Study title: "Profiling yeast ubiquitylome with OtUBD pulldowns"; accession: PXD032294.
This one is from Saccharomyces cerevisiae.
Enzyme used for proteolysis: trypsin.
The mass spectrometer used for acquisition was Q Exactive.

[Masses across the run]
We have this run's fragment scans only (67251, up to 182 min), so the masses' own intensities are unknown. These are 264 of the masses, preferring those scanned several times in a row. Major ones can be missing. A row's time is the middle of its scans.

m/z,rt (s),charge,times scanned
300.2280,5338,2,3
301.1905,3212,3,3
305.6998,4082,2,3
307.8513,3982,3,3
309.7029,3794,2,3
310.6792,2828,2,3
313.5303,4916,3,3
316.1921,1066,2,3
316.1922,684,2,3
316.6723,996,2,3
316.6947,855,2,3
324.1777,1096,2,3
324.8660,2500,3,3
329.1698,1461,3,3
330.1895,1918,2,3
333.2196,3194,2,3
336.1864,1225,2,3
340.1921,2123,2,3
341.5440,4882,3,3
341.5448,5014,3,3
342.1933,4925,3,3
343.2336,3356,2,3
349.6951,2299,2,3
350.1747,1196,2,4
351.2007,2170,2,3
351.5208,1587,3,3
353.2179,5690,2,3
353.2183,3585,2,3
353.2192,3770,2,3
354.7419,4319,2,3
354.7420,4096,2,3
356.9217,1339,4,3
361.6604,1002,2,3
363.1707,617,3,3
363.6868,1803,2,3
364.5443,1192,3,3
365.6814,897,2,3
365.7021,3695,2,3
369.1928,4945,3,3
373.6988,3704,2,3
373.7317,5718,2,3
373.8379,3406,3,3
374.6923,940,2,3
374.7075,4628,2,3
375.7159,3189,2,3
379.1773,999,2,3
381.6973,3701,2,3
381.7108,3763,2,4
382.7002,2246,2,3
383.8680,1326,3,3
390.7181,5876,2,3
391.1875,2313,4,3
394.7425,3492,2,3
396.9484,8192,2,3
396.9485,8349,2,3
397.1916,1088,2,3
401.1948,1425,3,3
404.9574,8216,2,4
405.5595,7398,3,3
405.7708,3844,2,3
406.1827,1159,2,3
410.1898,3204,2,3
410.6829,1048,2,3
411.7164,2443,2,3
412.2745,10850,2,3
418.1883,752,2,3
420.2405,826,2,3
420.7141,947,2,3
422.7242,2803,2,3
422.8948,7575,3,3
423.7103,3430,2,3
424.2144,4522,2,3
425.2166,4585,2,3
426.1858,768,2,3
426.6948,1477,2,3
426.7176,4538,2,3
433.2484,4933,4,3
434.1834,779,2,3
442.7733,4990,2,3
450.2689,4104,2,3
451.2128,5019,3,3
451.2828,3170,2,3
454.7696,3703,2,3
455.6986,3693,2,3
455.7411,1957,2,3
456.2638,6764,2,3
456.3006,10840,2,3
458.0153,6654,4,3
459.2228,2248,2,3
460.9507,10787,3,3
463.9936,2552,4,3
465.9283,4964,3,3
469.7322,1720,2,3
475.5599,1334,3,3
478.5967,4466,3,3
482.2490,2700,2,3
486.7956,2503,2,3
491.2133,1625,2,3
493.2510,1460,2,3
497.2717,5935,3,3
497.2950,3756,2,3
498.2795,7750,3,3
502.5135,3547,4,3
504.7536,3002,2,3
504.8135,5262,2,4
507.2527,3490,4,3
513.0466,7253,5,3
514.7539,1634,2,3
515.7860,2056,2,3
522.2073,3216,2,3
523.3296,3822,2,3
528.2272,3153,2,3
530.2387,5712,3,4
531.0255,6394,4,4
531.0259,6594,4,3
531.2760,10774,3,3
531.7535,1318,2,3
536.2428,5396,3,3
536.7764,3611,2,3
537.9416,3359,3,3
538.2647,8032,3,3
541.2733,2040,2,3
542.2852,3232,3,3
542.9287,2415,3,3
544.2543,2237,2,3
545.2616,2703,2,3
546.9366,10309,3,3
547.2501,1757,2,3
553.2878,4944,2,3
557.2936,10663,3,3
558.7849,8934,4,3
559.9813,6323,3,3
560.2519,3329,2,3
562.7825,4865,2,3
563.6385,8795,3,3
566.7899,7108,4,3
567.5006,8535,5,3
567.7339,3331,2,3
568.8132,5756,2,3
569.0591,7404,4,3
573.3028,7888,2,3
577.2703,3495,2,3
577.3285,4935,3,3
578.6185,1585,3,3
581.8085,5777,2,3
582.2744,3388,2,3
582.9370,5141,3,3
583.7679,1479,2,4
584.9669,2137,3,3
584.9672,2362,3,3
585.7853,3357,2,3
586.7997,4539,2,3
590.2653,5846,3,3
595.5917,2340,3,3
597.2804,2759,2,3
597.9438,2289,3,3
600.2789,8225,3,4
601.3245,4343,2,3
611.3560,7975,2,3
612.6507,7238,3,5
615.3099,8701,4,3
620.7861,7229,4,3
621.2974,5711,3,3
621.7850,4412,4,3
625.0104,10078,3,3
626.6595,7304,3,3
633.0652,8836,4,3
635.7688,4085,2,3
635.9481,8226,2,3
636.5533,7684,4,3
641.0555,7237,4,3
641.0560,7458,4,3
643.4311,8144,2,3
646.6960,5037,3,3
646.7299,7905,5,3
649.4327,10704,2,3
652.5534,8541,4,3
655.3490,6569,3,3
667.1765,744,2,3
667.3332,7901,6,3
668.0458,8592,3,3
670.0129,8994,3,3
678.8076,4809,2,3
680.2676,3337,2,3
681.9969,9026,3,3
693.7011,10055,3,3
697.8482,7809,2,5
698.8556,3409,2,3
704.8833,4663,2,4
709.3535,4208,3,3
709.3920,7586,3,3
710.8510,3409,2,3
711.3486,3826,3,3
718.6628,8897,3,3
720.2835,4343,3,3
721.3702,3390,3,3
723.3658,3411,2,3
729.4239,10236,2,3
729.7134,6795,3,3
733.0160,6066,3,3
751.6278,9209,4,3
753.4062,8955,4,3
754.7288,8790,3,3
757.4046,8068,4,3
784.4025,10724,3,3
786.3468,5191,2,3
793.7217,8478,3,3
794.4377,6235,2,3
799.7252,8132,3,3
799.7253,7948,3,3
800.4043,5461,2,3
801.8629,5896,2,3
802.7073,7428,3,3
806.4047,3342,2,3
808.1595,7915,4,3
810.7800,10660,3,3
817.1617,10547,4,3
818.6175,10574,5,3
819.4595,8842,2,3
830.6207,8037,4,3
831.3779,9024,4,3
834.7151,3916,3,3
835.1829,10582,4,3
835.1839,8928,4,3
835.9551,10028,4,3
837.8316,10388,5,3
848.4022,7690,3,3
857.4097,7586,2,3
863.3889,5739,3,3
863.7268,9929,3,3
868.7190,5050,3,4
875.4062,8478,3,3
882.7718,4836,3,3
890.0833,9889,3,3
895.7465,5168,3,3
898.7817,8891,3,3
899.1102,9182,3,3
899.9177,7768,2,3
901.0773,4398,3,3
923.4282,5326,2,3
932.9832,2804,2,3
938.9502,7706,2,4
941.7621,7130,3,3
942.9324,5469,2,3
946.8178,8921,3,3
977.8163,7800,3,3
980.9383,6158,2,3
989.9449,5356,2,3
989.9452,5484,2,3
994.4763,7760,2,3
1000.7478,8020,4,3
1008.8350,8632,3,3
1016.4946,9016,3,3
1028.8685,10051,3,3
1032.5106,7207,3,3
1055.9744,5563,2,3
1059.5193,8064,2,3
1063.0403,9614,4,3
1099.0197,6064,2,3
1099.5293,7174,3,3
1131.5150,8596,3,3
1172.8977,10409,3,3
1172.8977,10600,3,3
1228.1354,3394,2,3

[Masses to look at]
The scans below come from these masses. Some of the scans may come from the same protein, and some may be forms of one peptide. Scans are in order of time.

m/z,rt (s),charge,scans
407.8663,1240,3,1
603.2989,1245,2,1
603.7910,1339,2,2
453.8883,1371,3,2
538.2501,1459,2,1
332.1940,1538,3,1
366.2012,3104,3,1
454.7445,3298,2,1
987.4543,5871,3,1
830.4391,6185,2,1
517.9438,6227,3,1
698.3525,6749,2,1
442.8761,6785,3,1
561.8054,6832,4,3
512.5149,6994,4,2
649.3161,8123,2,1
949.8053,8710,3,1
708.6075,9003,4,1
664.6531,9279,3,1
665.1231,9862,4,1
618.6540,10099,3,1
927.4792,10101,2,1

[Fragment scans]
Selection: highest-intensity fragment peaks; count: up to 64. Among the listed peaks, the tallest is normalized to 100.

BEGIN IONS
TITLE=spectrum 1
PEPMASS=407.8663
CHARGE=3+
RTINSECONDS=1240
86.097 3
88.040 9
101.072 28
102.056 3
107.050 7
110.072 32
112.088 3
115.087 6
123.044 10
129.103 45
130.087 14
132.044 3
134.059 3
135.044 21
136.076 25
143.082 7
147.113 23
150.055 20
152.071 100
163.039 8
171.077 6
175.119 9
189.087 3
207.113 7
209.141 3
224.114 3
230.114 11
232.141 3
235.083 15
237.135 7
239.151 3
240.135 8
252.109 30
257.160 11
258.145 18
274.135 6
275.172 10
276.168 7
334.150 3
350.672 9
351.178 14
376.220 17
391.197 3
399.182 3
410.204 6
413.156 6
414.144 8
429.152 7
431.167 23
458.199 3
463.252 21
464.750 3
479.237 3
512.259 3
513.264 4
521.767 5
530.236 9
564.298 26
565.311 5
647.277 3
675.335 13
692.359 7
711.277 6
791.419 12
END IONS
Possible peptides: not identified

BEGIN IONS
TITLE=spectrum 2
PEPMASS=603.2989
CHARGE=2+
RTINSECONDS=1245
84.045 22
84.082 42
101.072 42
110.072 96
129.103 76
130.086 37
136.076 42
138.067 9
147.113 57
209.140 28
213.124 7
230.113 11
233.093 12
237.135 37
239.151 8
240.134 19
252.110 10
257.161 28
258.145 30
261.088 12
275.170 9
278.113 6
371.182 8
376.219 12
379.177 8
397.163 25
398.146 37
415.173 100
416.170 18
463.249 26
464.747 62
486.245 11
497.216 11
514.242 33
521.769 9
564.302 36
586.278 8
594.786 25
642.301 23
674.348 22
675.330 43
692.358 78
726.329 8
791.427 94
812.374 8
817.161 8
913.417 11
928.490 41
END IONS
Possible peptides:
  YNHVQTSTQK: 99%
From: Protein MRH1 (MRH1, Q12117) (or a close relative)
Assignments:
- 415.173: b3+
- 110.072: imm. H
- 791.427: y7+
- 692.358: y6+
- 129.103: y1-H2O+
- 464.747: y8++
- 147.113: y1+
- 675.330: y6-NH3+
- 84.082: imm. K-NH3
- 101.072: imm. Q
- 136.076: imm. Y
- 928.490: y8+
- 398.146: b3-NH3+
- 237.135: internal HV
- 130.086: y1-NH3+
- 564.302: y5+
- 514.242: b4+
- 258.145: y2-NH3+
- 209.140: internal HV-CO
- 257.161: y2-H2O+
- 463.249: y4+
- 594.786: parent-NH3++
- 397.163: b3-H2O+
- 642.301: b5+
- 674.348: y6-H2O+
- 84.045: imm. Q-NH3
- 376.219: y3+
- 261.088: b2-NH3+
- 486.245: a4+
- 497.216: b4-NH3+
- 230.113: internal QT
- 913.417: b8-H2O+
- 252.110: internal NH
- 521.769: y9++
- 275.170: y2+
- 726.329: b6-NH3+
- 812.374: b7-H2O+
- 278.113: b2+

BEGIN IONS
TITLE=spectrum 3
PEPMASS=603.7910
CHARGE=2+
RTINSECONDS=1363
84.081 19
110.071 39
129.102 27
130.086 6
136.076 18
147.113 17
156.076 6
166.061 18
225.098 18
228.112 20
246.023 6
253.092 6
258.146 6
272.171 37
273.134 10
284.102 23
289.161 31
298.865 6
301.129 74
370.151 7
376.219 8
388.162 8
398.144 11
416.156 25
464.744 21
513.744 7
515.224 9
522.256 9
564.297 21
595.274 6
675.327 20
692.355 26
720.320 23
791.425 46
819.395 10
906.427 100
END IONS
Against scan 2, this peptide measures about 0.98 Da heavier. Shared peaks include that scan's y1+, y3+, y5+, y6+, y7+ and y8++. Shifted by that mass, divided by the ion's charge: that scan's b3+ to 416.156, b4+ to 515.224, y9++ to 522.256.
Possible peptides:
  YN(deam)HVQTSTQK: 99%
From: Protein MRH1 (MRH1, Q12117) (or a close relative)
Assignments:
- 791.425: y7+
- 110.071: imm. H
- 129.102: y1-H2O+
- 692.355: y6+
- 416.156: b3+
- 564.297: y5+
- 464.744: y8++
- 675.327: y6-NH3+
- 84.081: imm. K-NH3
- 225.098: internal N(deam)H-CO
- 136.076: imm. Y
- 147.113: y1+
- 398.144: b3-H2O+
- 522.256: y9++
- 515.224: b4+
- 388.162: a3+
- 376.219: y3+
- 513.744: y9-NH3++
- 595.274: parent-NH3++
- 253.092: internal N(deam)H
- 258.146: y2-NH3+
- 130.086: y1-NH3+

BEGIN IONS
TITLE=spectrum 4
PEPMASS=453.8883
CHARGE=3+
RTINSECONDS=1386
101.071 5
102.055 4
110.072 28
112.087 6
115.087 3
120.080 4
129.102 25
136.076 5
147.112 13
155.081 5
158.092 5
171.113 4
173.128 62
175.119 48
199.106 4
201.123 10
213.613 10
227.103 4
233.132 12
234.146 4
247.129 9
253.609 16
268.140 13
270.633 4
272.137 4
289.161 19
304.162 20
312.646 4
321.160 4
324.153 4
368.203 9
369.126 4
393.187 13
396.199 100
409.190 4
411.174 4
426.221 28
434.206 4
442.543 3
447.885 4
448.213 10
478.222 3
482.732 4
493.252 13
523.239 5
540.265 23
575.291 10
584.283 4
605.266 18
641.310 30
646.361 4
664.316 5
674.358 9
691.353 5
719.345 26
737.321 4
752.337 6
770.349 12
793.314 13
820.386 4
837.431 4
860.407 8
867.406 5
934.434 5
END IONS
Possible peptides:
  (pyro)-QRQPPETNHNR: 99%
From: Probable phosphatase PSR2 (PSR2, Q07949)
Assignments:
- 396.199: b3+
- 175.119: y1+
- 641.310: y5+
- 110.072: imm. H
- 426.221: y3+
- 719.345: b6+
- 540.265: y4+
- 289.161: y2+
- 268.140: b2+
- 493.252: b4+
- 770.349: y6+
- 213.613: y3++
- 448.213: parent-NH3+++
- 247.129: b4++
- 368.203: a3+
- 112.087: imm. R-NH3
- 752.337: y6-H2O+
- 934.434: b8+
- 691.353: a6+
- 867.406: y7+
- 158.092: y1-NH3+
- 101.071: imm. Q
- 523.239: y4-NH3+
- 409.190: y3-NH3+
- 321.160: y5++
- 102.055: imm. E
- 227.103: internal PE
- 447.885: parent-H2O+++
- 312.646: y5-NH3++
- 272.137: y2-NH3+
- 482.732: y8++
- 324.153: internal PPE
- 434.206: y7++
- 820.386: b7+
- 270.633: y4++
- 199.106: internal PE-CO

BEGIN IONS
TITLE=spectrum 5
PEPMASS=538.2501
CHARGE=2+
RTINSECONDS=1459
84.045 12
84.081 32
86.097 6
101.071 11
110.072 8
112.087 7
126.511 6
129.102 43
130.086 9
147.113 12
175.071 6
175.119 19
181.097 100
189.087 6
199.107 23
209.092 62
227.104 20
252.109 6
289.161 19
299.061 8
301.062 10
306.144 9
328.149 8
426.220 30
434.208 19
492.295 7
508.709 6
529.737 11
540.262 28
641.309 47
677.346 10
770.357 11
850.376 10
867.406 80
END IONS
Against scan 4, the neutral mass is about 284.16 Da lighter. Shared peaks include that scan's y1+, y2+, y3+, y4+, y5+, y6+, y7+ and y7++. Moved by the same mass: scan 4's b4+ to 209.092 (b2+ here).
Possible peptides:
  (pyro)-QPPETNHNR: 99%
From: Probable phosphatase PSR2 (PSR2, Q07949)
Assignments:
- 181.097: a2+
- 867.406: y7+
- 209.092: b2+
- 641.309: y5+
- 426.220: y3+
- 540.262: y4+
- 199.107: internal PE-CO
- 227.104: internal PE
- 175.119: y1+
- 289.161: y2+
- 434.208: y7++
- 84.045: a1+
- 529.737: parent-NH3++
- 101.071: imm. Q
- 770.357: y6+
- 850.376: y7-NH3+
- 306.144: b3+
- 328.149: internal PET
- 110.072: imm. H
- 112.087: imm. R-NH3
- 252.109: internal NH

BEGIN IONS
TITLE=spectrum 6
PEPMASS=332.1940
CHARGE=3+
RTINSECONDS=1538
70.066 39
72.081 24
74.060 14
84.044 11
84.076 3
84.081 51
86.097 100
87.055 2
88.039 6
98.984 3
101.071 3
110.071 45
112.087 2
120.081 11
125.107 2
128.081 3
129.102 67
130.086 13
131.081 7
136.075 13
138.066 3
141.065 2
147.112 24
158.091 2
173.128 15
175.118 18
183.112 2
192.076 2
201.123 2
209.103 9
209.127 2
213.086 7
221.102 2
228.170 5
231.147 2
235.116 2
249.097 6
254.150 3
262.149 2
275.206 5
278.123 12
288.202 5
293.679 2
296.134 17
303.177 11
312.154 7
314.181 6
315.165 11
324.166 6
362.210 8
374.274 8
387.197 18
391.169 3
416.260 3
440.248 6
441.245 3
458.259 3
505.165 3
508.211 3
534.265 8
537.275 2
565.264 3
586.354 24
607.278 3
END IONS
Possible peptides:
  LSAHPDVKK: 99%
From: Aldehyde dehydrogenase 5, mitochondrial (ALD5, P40047)
Assignments:
- 86.097: imm. L/I
- 129.102: y1-H2O+
- 84.081: imm. K-NH3
- 110.071: imm. H
- 70.066: imm. P
- 72.081: imm. V
- 586.354: y5+
- 147.112: y1+
- 296.134: internal SAH
- 173.128: a2+
- 74.060: y1++
- 130.086: y1-NH3+
- 278.123: internal SAH-H2O
- 209.103: internal AH
- 374.274: y3+
- 362.210: y6++
- 312.154: internal PDV
- 213.086: internal PD
- 88.039: imm. D
- 440.248: internal PDVK
- 275.206: y2+
- 228.170: internal VK
- 441.245: y8++
- 254.150: b3-H2O+
- 183.112: b2-H2O+
- 201.123: b2+
- 293.679: y5++

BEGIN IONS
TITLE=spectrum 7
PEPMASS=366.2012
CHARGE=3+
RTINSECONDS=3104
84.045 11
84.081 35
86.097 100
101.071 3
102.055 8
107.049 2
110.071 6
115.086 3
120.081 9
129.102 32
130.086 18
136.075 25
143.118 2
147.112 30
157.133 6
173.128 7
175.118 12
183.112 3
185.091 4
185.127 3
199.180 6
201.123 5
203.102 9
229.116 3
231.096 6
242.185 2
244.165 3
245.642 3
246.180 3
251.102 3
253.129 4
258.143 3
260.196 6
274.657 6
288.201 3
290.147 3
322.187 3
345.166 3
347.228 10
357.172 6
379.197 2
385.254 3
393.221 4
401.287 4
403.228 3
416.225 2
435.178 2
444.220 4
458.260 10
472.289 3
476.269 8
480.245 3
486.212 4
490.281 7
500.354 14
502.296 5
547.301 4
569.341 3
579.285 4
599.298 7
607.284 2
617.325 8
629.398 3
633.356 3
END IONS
Possible peptides:
  LKDYTESLK: 99%
From: Aldehyde dehydrogenase 5, mitochondrial (ALD5, P40047)
Assignments:
- 86.097: imm. L/I
- 84.081: imm. K-NH3
- 129.102: y1-H2O+
- 147.112: y1+
- 136.075: imm. Y
- 130.086: y1-NH3+
- 84.045: imm. E-H2O
- 347.228: y3+
- 458.260: y4-H2O+
- 203.102: internal TE-CO
- 102.055: imm. E
- 476.269: y4+
- 173.128: internal SL-CO
- 260.196: y2+
- 231.096: internal TE
- 201.123: internal SL
- 183.112: internal SL-H2O
- 242.185: b2+

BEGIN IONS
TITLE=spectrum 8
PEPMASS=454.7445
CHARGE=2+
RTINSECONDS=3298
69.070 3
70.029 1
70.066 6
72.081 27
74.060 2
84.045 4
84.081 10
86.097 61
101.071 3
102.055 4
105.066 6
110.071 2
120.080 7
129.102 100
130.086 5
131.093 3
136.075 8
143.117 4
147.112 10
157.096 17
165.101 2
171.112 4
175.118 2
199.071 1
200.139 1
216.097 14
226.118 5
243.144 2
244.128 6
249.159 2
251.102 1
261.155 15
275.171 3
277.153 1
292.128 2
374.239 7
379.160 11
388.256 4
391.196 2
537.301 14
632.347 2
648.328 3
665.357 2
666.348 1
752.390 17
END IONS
Possible peptides:
  GVSQYLNK: 99%
From: Aminopeptidase 2, mitochondrial (APE2, P32454) (or a close relative)
Assignments:
- 129.102: a2+
- 86.097: imm. L/I
- 72.081: imm. V
- 157.096: b2+
- 752.390: y6+
- 261.155: y2+
- 216.097: internal SQ
- 537.301: y4+
- 379.160: internal SQY
- 84.081: imm. K-NH3
- 147.112: y1+
- 136.075: imm. Y
- 374.239: y3+
- 244.128: b3+
- 130.086: y1-NH3+
- 226.118: b3-H2O+
- 84.045: imm. Q-NH3
- 648.328: b6+
- 101.071: imm. Q
- 391.196: internal YLN
- 292.128: internal QY
- 243.144: y2-H2O+
- 665.357: y5+
- 249.159: internal YL-CO
- 277.153: internal YL

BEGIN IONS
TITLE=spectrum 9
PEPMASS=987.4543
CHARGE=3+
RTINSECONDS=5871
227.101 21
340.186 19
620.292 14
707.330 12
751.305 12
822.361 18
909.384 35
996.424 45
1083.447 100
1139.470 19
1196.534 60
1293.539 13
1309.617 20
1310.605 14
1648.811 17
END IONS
Possible peptides:
  ATPN(deam)GDKM(ox)QYSTPEILLSSSDSGSNAGSK isolated at M+1: 85%
From: Probable phosphatase PSR2 (PSR2, Q07949)
Assignments:
- 1083.447: y12+
- 1196.534: y13+
- 996.424: y11+
- 909.384: y10+
- 227.101: internal PE
- 1309.617: y14+
- 340.186: internal PEI
- 822.361: y9+
- 1648.811: y17+
- 620.292: y7+
- 1293.539: b12-H2O+
- 707.330: y8+

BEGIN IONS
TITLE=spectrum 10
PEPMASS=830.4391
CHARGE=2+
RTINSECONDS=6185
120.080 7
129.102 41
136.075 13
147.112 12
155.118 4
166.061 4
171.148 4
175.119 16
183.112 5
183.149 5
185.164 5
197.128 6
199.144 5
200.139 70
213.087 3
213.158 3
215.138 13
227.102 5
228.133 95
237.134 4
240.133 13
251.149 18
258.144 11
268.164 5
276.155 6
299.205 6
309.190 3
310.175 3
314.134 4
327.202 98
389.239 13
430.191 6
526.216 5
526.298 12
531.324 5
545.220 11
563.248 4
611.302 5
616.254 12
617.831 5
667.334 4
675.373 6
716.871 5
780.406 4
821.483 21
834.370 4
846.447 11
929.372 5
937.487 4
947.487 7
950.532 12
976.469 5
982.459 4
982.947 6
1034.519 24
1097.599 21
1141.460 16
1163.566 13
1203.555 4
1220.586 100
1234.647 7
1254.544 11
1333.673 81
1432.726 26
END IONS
Possible peptides:
  NLVIGESTWEEVKR: 99%
From: Phosphatidylglycerol phospholipase C (PGC1, Q08959)
Assignments:
- 1220.586: y10+
- 327.202: b3+
- 228.133: b2+
- 1333.673: y11+
- 200.139: a2+
- 1432.726: y12+
- 1034.519: y8+
- 175.119: y1+
- 1163.566: y9+
- 846.447: y6+
- 947.487: y7+
- 299.205: a3+
- 531.324: y4+
- 185.164: internal LV-CO
- 716.871: y12++
- 1203.555: y10-NH3+
- 667.334: y11++
- 309.190: b3-H2O+
- 213.158: internal LV
- 310.175: b3-NH3+

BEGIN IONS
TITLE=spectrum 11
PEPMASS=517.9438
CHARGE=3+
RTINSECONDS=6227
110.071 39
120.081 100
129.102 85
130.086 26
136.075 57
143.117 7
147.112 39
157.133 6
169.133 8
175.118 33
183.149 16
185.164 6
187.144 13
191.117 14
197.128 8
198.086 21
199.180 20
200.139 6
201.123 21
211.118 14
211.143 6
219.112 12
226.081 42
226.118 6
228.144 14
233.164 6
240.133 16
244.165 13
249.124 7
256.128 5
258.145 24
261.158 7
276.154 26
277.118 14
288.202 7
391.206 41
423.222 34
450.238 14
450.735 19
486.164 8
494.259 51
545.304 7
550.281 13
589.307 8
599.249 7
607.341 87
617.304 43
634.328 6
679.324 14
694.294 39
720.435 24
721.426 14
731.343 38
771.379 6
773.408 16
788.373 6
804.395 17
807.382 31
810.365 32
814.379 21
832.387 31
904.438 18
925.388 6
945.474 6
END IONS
Possible peptides:
  ARYPENTLLAFEK: 99%
From: Phosphatidylglycerol phospholipase C (PGC1, Q08959)
Assignments:
- 120.081: imm. F
- 607.341: y5+
- 129.102: y1-H2O+
- 136.075: imm. Y
- 494.259: y4+
- 617.304: b5+
- 391.206: b3+
- 147.112: y1+
- 731.343: b6+
- 423.222: y3+
- 832.387: b7+
- 276.154: y2+
- 130.086: y1-NH3+
- 258.145: y2-H2O+
- 814.379: b7-H2O+
- 804.395: a7+
- 228.144: b2+
- 191.117: internal AF-CO
- 277.118: internal FE
- 211.118: b2-NH3+
- 219.112: internal AF
- 589.307: a5+
- 249.124: internal FE-CO
- 945.474: b8+

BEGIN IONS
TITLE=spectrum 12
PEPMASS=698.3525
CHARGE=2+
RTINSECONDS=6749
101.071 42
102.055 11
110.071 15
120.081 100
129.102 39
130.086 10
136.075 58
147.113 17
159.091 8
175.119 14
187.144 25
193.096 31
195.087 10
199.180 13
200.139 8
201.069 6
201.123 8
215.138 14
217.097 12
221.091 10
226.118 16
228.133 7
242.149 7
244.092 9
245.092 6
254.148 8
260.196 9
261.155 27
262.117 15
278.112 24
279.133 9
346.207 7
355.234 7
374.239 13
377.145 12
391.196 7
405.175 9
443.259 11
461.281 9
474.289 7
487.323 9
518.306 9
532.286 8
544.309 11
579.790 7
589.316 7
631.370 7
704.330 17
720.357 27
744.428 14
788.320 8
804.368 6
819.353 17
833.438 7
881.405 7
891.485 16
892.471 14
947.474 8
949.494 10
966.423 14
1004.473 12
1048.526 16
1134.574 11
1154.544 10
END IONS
Possible peptides:
  FNDQFEQLINK: 90%
From: Kinesin-like protein CIN8 (CIN8, P27895)
Assignments:
- 120.081: imm. F
- 101.071: imm. Q
- 129.102: y1-H2O+
- 261.155: y2+
- 147.113: y1+
- 891.485: y7+
- 262.117: b2+
- 744.428: y6+
- 374.239: y3+
- 377.145: b3+
- 1134.574: y9+
- 102.055: imm. E
- 130.086: y1-NH3+
- 487.323: y4+
- 405.175: internal QFE
- 355.234: internal QLI
- 245.092: b2-NH3+

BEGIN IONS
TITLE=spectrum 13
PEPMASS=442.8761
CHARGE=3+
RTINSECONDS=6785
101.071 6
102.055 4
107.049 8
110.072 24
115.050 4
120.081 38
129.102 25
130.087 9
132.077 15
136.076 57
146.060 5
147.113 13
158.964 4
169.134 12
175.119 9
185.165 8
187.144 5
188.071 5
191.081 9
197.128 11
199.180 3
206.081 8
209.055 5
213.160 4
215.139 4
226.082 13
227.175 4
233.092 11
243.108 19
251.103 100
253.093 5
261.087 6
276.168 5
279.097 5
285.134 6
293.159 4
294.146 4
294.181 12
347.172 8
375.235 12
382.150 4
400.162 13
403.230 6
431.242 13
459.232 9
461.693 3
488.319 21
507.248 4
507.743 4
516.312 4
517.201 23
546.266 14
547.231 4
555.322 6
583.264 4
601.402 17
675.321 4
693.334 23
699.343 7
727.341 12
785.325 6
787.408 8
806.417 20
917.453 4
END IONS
Possible peptides:
  DYNQLFDHFK: 99%
From: E3 ubiquitin-protein ligase HEL2 (HEL2, Q05580)
Assignments:
- 251.103: a2+
- 136.076: imm. Y
- 120.081: imm. F
- 129.102: y1-H2O+
- 110.072: imm. H
- 693.334: y5+
- 806.417: y6+
- 243.108: internal NQ
- 546.266: y4+
- 431.242: y3+
- 147.113: y1+
- 400.162: internal FDH
- 294.181: y2+
- 459.232: y7-NH3++
- 130.087: y1-NH3+
- 347.172: y5++
- 285.134: internal HF
- 261.087: b2-H2O+
- 101.071: imm. Q
- 279.097: b2+
- 253.093: internal DH
- 276.168: y2-H2O+
- 675.321: y5-H2O+
- 917.453: y7-NH3+
- 547.231: internal FDHF

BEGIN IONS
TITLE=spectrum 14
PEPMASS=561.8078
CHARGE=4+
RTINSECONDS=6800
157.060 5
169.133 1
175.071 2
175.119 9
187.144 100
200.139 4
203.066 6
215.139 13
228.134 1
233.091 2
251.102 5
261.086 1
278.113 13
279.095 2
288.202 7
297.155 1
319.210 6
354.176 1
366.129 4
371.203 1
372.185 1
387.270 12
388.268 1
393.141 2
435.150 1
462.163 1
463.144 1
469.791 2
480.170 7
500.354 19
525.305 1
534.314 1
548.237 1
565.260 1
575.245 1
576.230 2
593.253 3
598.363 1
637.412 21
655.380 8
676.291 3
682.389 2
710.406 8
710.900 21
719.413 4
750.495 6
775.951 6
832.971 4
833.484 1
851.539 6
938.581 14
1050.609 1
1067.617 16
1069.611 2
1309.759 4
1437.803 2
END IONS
Possible peptides: unassigned

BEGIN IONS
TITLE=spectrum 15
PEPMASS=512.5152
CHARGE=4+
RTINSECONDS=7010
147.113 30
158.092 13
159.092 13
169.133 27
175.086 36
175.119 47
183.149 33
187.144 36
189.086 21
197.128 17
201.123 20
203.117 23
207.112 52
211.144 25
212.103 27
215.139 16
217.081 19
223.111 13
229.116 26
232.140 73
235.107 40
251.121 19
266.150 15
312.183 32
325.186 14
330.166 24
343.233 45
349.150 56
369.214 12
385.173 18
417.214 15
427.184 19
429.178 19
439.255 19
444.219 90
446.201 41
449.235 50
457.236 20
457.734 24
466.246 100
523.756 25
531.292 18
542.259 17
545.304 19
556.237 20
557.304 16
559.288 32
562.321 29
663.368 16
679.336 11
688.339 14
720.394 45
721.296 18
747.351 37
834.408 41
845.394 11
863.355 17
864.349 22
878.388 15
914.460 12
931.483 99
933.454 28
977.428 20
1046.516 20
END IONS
Possible peptides:
  YANPLLDTLDPNGTIHHR: 99%
From: Probable phosphatase PSR2 (PSR2, Q07949)
Assignments:
- 466.246: y8++
- 931.483: y8+
- 349.150: b3+
- 207.112: a2+
- 449.235: y3+
- 175.119: y1+
- 720.394: y6+
- 446.201: b4+
- 235.107: b2+
- 187.144: internal TL-CO
- 183.149: internal PL-CO
- 559.288: b5+
- 562.321: y4+
- 212.103: internal NP
- 229.116: internal LD
- 211.144: internal PL
- 523.756: y9++
- 457.734: y8-NH3++
- 330.166: internal LDT
- 189.086: internal DT-CO
- 457.236: y8-H2O++
- 201.123: internal LD-CO
- 1046.516: y9+
- 429.178: b4-NH3+
- 217.081: internal DT
- 439.255: internal PLLD
- 531.292: a5+
- 197.128: internal TL-H2O
- 542.259: b5-NH3+
- 215.139: internal TL
- 663.368: y5+
- 325.186: internal NPL
- 688.339: y12++
- 158.092: y1-NH3+
- 914.460: y8-NH3+
- 679.336: y12-H2O++

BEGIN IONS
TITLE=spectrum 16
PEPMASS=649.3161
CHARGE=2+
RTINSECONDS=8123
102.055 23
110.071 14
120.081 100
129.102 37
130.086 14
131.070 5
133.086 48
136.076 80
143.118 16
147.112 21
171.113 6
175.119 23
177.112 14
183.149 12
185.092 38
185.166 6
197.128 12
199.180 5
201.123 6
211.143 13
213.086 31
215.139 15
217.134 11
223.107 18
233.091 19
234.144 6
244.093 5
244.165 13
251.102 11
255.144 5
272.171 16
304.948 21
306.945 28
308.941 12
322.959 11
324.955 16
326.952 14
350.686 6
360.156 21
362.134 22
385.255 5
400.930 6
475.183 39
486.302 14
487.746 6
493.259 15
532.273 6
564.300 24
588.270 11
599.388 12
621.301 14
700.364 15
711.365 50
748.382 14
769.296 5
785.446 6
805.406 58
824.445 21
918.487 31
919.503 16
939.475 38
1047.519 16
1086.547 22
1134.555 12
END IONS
Possible peptides:
  YSELGC(mmts)LTLPR: 99%
From: Protein ECM25 (ECM25, P32525)
Assignments:
- 136.076: imm. Y
- 805.406: y7+
- 918.487: y8+
- 175.119: y1+
- 102.055: imm. E
- 362.134: b3-H2O+
- 233.091: b2-H2O+
- 223.107: a2+
- 272.171: y2+
- 1047.519: y9+
- 748.382: y6+
- 486.302: y4+
- 599.388: y5+
- 1134.555: y10+
- 251.102: b2+
- 385.255: y3+
- 255.144: y2-NH3+

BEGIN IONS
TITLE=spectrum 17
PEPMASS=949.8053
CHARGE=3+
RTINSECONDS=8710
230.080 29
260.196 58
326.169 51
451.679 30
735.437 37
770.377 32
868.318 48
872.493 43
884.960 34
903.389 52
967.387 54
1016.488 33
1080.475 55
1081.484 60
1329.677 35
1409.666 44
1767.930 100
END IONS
Possible peptides:
  YM(ox)HSADFVLPVEIDDQVHNVYVIK: 90%
From: Probable phosphatase PSR2 (PSR2, Q07949)
Assignments:
- 1767.930: y15+
- 1081.484: b9+ isotope
- 260.196: y2+
- 1080.475: b9+
- 967.387: b8+
- 903.389: b8-CH4SO+
- 326.169: internal PVE
- 868.318: b7+
- 872.493: y7+
- 735.437: y6+
- 1329.677: y11+

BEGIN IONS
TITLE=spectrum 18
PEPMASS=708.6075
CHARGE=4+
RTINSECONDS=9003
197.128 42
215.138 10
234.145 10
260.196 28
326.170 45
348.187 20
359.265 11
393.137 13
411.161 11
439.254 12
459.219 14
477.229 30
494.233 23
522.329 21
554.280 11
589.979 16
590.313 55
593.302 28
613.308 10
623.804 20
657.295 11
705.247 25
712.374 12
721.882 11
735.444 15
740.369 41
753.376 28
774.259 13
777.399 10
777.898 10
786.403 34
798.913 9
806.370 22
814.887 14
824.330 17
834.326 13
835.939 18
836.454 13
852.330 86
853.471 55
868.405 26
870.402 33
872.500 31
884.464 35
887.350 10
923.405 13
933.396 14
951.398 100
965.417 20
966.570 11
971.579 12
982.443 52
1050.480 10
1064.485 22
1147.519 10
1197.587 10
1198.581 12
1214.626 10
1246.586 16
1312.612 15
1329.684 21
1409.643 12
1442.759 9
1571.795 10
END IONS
Relative to scan 17, the neutral mass is about 15.99 Da lighter. Recurring here: that scan's y2+, y6+, y7+ and y11+. Shifted by that mass: that scan's b7+ to 852.330, b8+ to 951.398, b9+ to 1064.485.
Possible peptides:
  YMHSADFVLPVEIDDQVHNVYVIK: 99%
From: Probable phosphatase PSR2 (PSR2, Q07949)
Assignments:
- 951.398: b8+
- 852.330: b7+
- 326.170: internal PVE
- 884.464: y15++
- 786.403: y13++
- 872.500: y7+
- 260.196: y2+
- 1064.485: b9+
- 522.329: y4+
- 1329.684: y11+
- 835.939: y14++
- 589.979: y15+++
- 735.444: y6+
- 933.396: b8-H2O+
- 923.405: a8+
- 834.326: b7-H2O+
- 439.254: internal LPVE
- 721.882: y12++
- 411.161: internal HSAD
- 554.280: internal PVEID
- 359.265: y3+
- 777.898: y13-NH3++
- 1571.795: y13+
- 777.399: y13-H2O++
- 1442.759: y12+

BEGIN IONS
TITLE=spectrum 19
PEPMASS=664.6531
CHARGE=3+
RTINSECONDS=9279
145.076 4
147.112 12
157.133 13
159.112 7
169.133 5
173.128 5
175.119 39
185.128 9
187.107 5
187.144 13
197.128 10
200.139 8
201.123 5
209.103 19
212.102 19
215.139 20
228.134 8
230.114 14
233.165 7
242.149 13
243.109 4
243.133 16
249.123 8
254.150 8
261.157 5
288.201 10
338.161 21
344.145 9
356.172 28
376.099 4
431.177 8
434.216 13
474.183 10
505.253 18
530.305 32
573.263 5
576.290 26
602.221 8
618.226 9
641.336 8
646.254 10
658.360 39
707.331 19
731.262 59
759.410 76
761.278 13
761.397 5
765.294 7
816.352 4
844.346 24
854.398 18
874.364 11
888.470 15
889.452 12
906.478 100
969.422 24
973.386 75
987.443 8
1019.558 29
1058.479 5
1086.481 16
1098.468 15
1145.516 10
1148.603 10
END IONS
Possible peptides:
  HAFPC(mmts)ELEIFTQNQLR: 99%
From: E3 ubiquitin-protein ligase HEL2 (HEL2, Q05580)
Assignments:
- 906.478: y7+
- 759.410: y6+
- 973.386: b8+
- 731.262: b6+
- 175.119: y1+
- 658.360: y5+
- 530.305: y4+
- 1019.558: y8+
- 356.172: b3+
- 844.346: b7+
- 338.161: b3-H2O+
- 215.139: internal EL-CO
- 212.102: internal TQ-H2O
- 209.103: b2+
- 1086.481: b9+
- 243.133: internal EL
- 888.470: y7-H2O+
- 230.114: internal TQ
- 242.149: internal QL
- 889.452: y7-NH3+
- 1148.603: y9+
- 288.201: y2+
- 618.226: internal PC(mmts)ELE
- 602.221: b5+
- 641.336: y5-NH3+
- 249.123: internal FT
- 233.165: internal IF-CO
- 1058.479: a9+
- 261.157: internal IF
- 376.099: internal PC(mmts)E
- 816.352: a7+
- 243.109: internal QN

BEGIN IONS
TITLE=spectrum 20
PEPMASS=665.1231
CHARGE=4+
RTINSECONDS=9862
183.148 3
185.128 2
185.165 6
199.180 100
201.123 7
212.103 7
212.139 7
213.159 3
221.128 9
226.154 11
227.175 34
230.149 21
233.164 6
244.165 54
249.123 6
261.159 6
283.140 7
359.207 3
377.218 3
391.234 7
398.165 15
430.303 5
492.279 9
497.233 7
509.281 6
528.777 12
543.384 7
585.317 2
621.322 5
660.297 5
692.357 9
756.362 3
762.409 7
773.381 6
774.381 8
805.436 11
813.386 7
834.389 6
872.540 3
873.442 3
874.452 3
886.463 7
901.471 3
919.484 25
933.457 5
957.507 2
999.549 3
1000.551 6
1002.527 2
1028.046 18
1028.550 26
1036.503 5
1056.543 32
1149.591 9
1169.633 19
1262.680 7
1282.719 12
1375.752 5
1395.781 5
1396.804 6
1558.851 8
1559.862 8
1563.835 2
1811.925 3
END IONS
Possible peptides:
  LLFTKPNADVYLLIHNLAETFPK: 99%
From: E3 ubiquitin-protein ligase HEL2 (HEL2, Q05580)
Assignments:
- 199.180: a2+
- 244.165: y2+
- 227.175: b2+
- 1056.543: y9+
- 1028.550: y18++ isotope
- 919.484: y8+
- 230.149: internal TK
- 1169.633: y10+
- 1028.046: y18++
- 398.165: internal PNAD
- 1282.719: y11+
- 528.777: y9++
- 805.436: y7+
- 226.154: y2-H2O+
- 492.279: y4+
- 692.357: y6+
- 221.128: internal FT-CO
- 1559.862: y13+ isotope
- 1558.851: y13+
- 212.103: internal PN
- 497.233: internal PNADV
- 212.139: internal TK-H2O
- 391.234: y3+
- 1262.680: b11+
- 283.140: internal PNA
- 1000.551: b9+
- 249.123: internal FT
- 233.164: internal LF-CO
- 261.159: internal LF
- 660.297: internal PNADVY
- 621.322: y5+
- 1395.781: y12+
- 1375.752: b12+
- 359.207: internal FTK-H2O
- 377.218: internal FTK
- 901.471: y8-H2O+
- 185.128: internal LA
- 585.317: y10++

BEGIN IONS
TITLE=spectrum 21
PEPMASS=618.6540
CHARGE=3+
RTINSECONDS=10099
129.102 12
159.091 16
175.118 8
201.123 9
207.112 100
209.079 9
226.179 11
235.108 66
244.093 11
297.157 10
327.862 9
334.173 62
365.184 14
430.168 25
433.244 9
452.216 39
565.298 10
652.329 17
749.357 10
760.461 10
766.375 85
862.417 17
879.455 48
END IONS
Possible peptides:
  SFVVWDQIINSISSMK: 99%
From: Aminopeptidase 2, mitochondrial (APE2, P32454)
Assignments:
- 207.112: a2+
- 766.375: y7+
- 235.108: b2+
- 334.173: b3+
- 879.455: y8+
- 452.216: y4+
- 430.168: internal WDQ
- 862.417: b7+
- 652.329: y6+
- 159.091: imm. W
- 365.184: y3+
- 129.102: y1-H2O+
- 244.093: internal DQ
- 749.357: y7-NH3+
- 565.298: y5+
- 433.244: b4+
- 201.123: internal SI

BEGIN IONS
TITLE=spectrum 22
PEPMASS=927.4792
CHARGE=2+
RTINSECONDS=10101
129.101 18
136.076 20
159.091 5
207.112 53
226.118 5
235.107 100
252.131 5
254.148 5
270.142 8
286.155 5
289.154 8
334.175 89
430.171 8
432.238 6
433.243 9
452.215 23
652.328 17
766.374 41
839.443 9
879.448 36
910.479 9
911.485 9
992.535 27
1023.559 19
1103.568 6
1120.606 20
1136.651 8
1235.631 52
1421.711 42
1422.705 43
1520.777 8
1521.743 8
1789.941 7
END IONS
Same neutral mass as scan 21, at another charge and at about the same time. The peaks in common include scan 21's b2+, b3+, b4+, y4+, y6+, y7+ and y8+.
Possible peptides:
  SFVVWDQIINSISSMK: 99%
From: Aminopeptidase 2, mitochondrial (APE2, P32454)
Assignments:
- 235.107: b2+
- 334.175: b3+
- 207.112: a2+
- 1235.631: y11+
- 1422.705: y12+ isotope
- 1421.711: y12+
- 766.374: y7+
- 879.448: y8+
- 992.535: y9+
- 452.215: y4+
- 1120.606: y10+
- 129.101: y1-H2O+
- 652.328: y6+
- 433.243: b4+
- 1520.777: y13+
- 430.171: internal WDQ
- 1103.568: y10-NH3+
- 286.155: internal VW
- 159.091: imm. W

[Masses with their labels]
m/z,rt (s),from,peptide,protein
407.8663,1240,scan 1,unassigned,-
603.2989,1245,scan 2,YNHVQTSTQK,MRH1 (or a close relative)
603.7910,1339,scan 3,YN(deam)HVQTSTQK,MRH1 (or a close relative)
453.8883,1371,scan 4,(pyro)-QRQPPETNHNR,PSR2
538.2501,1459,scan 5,(pyro)-QPPETNHNR,PSR2
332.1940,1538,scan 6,LSAHPDVKK,ALD5
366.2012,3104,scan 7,LKDYTESLK,ALD5
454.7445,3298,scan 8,GVSQYLNK,APE2 (or a close relative)
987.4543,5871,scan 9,ATPN(deam)GDKM(ox)QYSTPEILLSSSDSGSNAGSK isolated at M+1,PSR2
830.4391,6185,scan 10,NLVIGESTWEEVKR,PGC1
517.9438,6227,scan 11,ARYPENTLLAFEK,PGC1
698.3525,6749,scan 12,FNDQFEQLINK,CIN8
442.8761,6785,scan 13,DYNQLFDHFK,HEL2
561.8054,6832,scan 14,unassigned,-
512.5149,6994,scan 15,YANPLLDTLDPNGTIHHR,PSR2
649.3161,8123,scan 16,YSELGC(mmts)LTLPR,ECM25
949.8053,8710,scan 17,YM(ox)HSADFVLPVEIDDQVHNVYVIK,PSR2
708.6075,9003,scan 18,YMHSADFVLPVEIDDQVHNVYVIK,PSR2
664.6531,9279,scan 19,HAFPC(mmts)ELEIFTQNQLR,HEL2
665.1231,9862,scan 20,LLFTKPNADVYLLIHNLAETFPK,HEL2
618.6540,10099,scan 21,SFVVWDQIINSISSMK,APE2
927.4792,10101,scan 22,SFVVWDQIINSISSMK,APE2

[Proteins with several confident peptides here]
- Scans 4, 5, 9, 15, 17 and 18: 5 peptides of Probable phosphatase PSR2 (PSR2, Q07949). These scans cover residues 20-30, 50-78, 245-268 and 295-312 of its 397 residues.
- Scans 6 and 7: 2 peptides of Aldehyde dehydrogenase 5, mitochondrial (ALD5, P40047). These scans cover residues 253-261 and 342-350 of its 520 residues.
- Scans 8, 21 and 22: 2 peptides of Aminopeptidase 2, mitochondrial (APE2, P32454). These scans cover residues 504-511 and 682-697 of its 952 residues. 1 of the peptides could also come from a close relative.
- Scans 10 and 11: 2 peptides of Phosphatidylglycerol phospholipase C (PGC1, Q08959). These scans cover residues 12-24 and 60-73 of its 321 residues.
- Scans 13, 19 and 20: 3 peptides of E3 ubiquitin-protein ligase HEL2 (HEL2, Q05580). These scans cover residues 192-207, 265-274 and 412-434 of its 639 residues.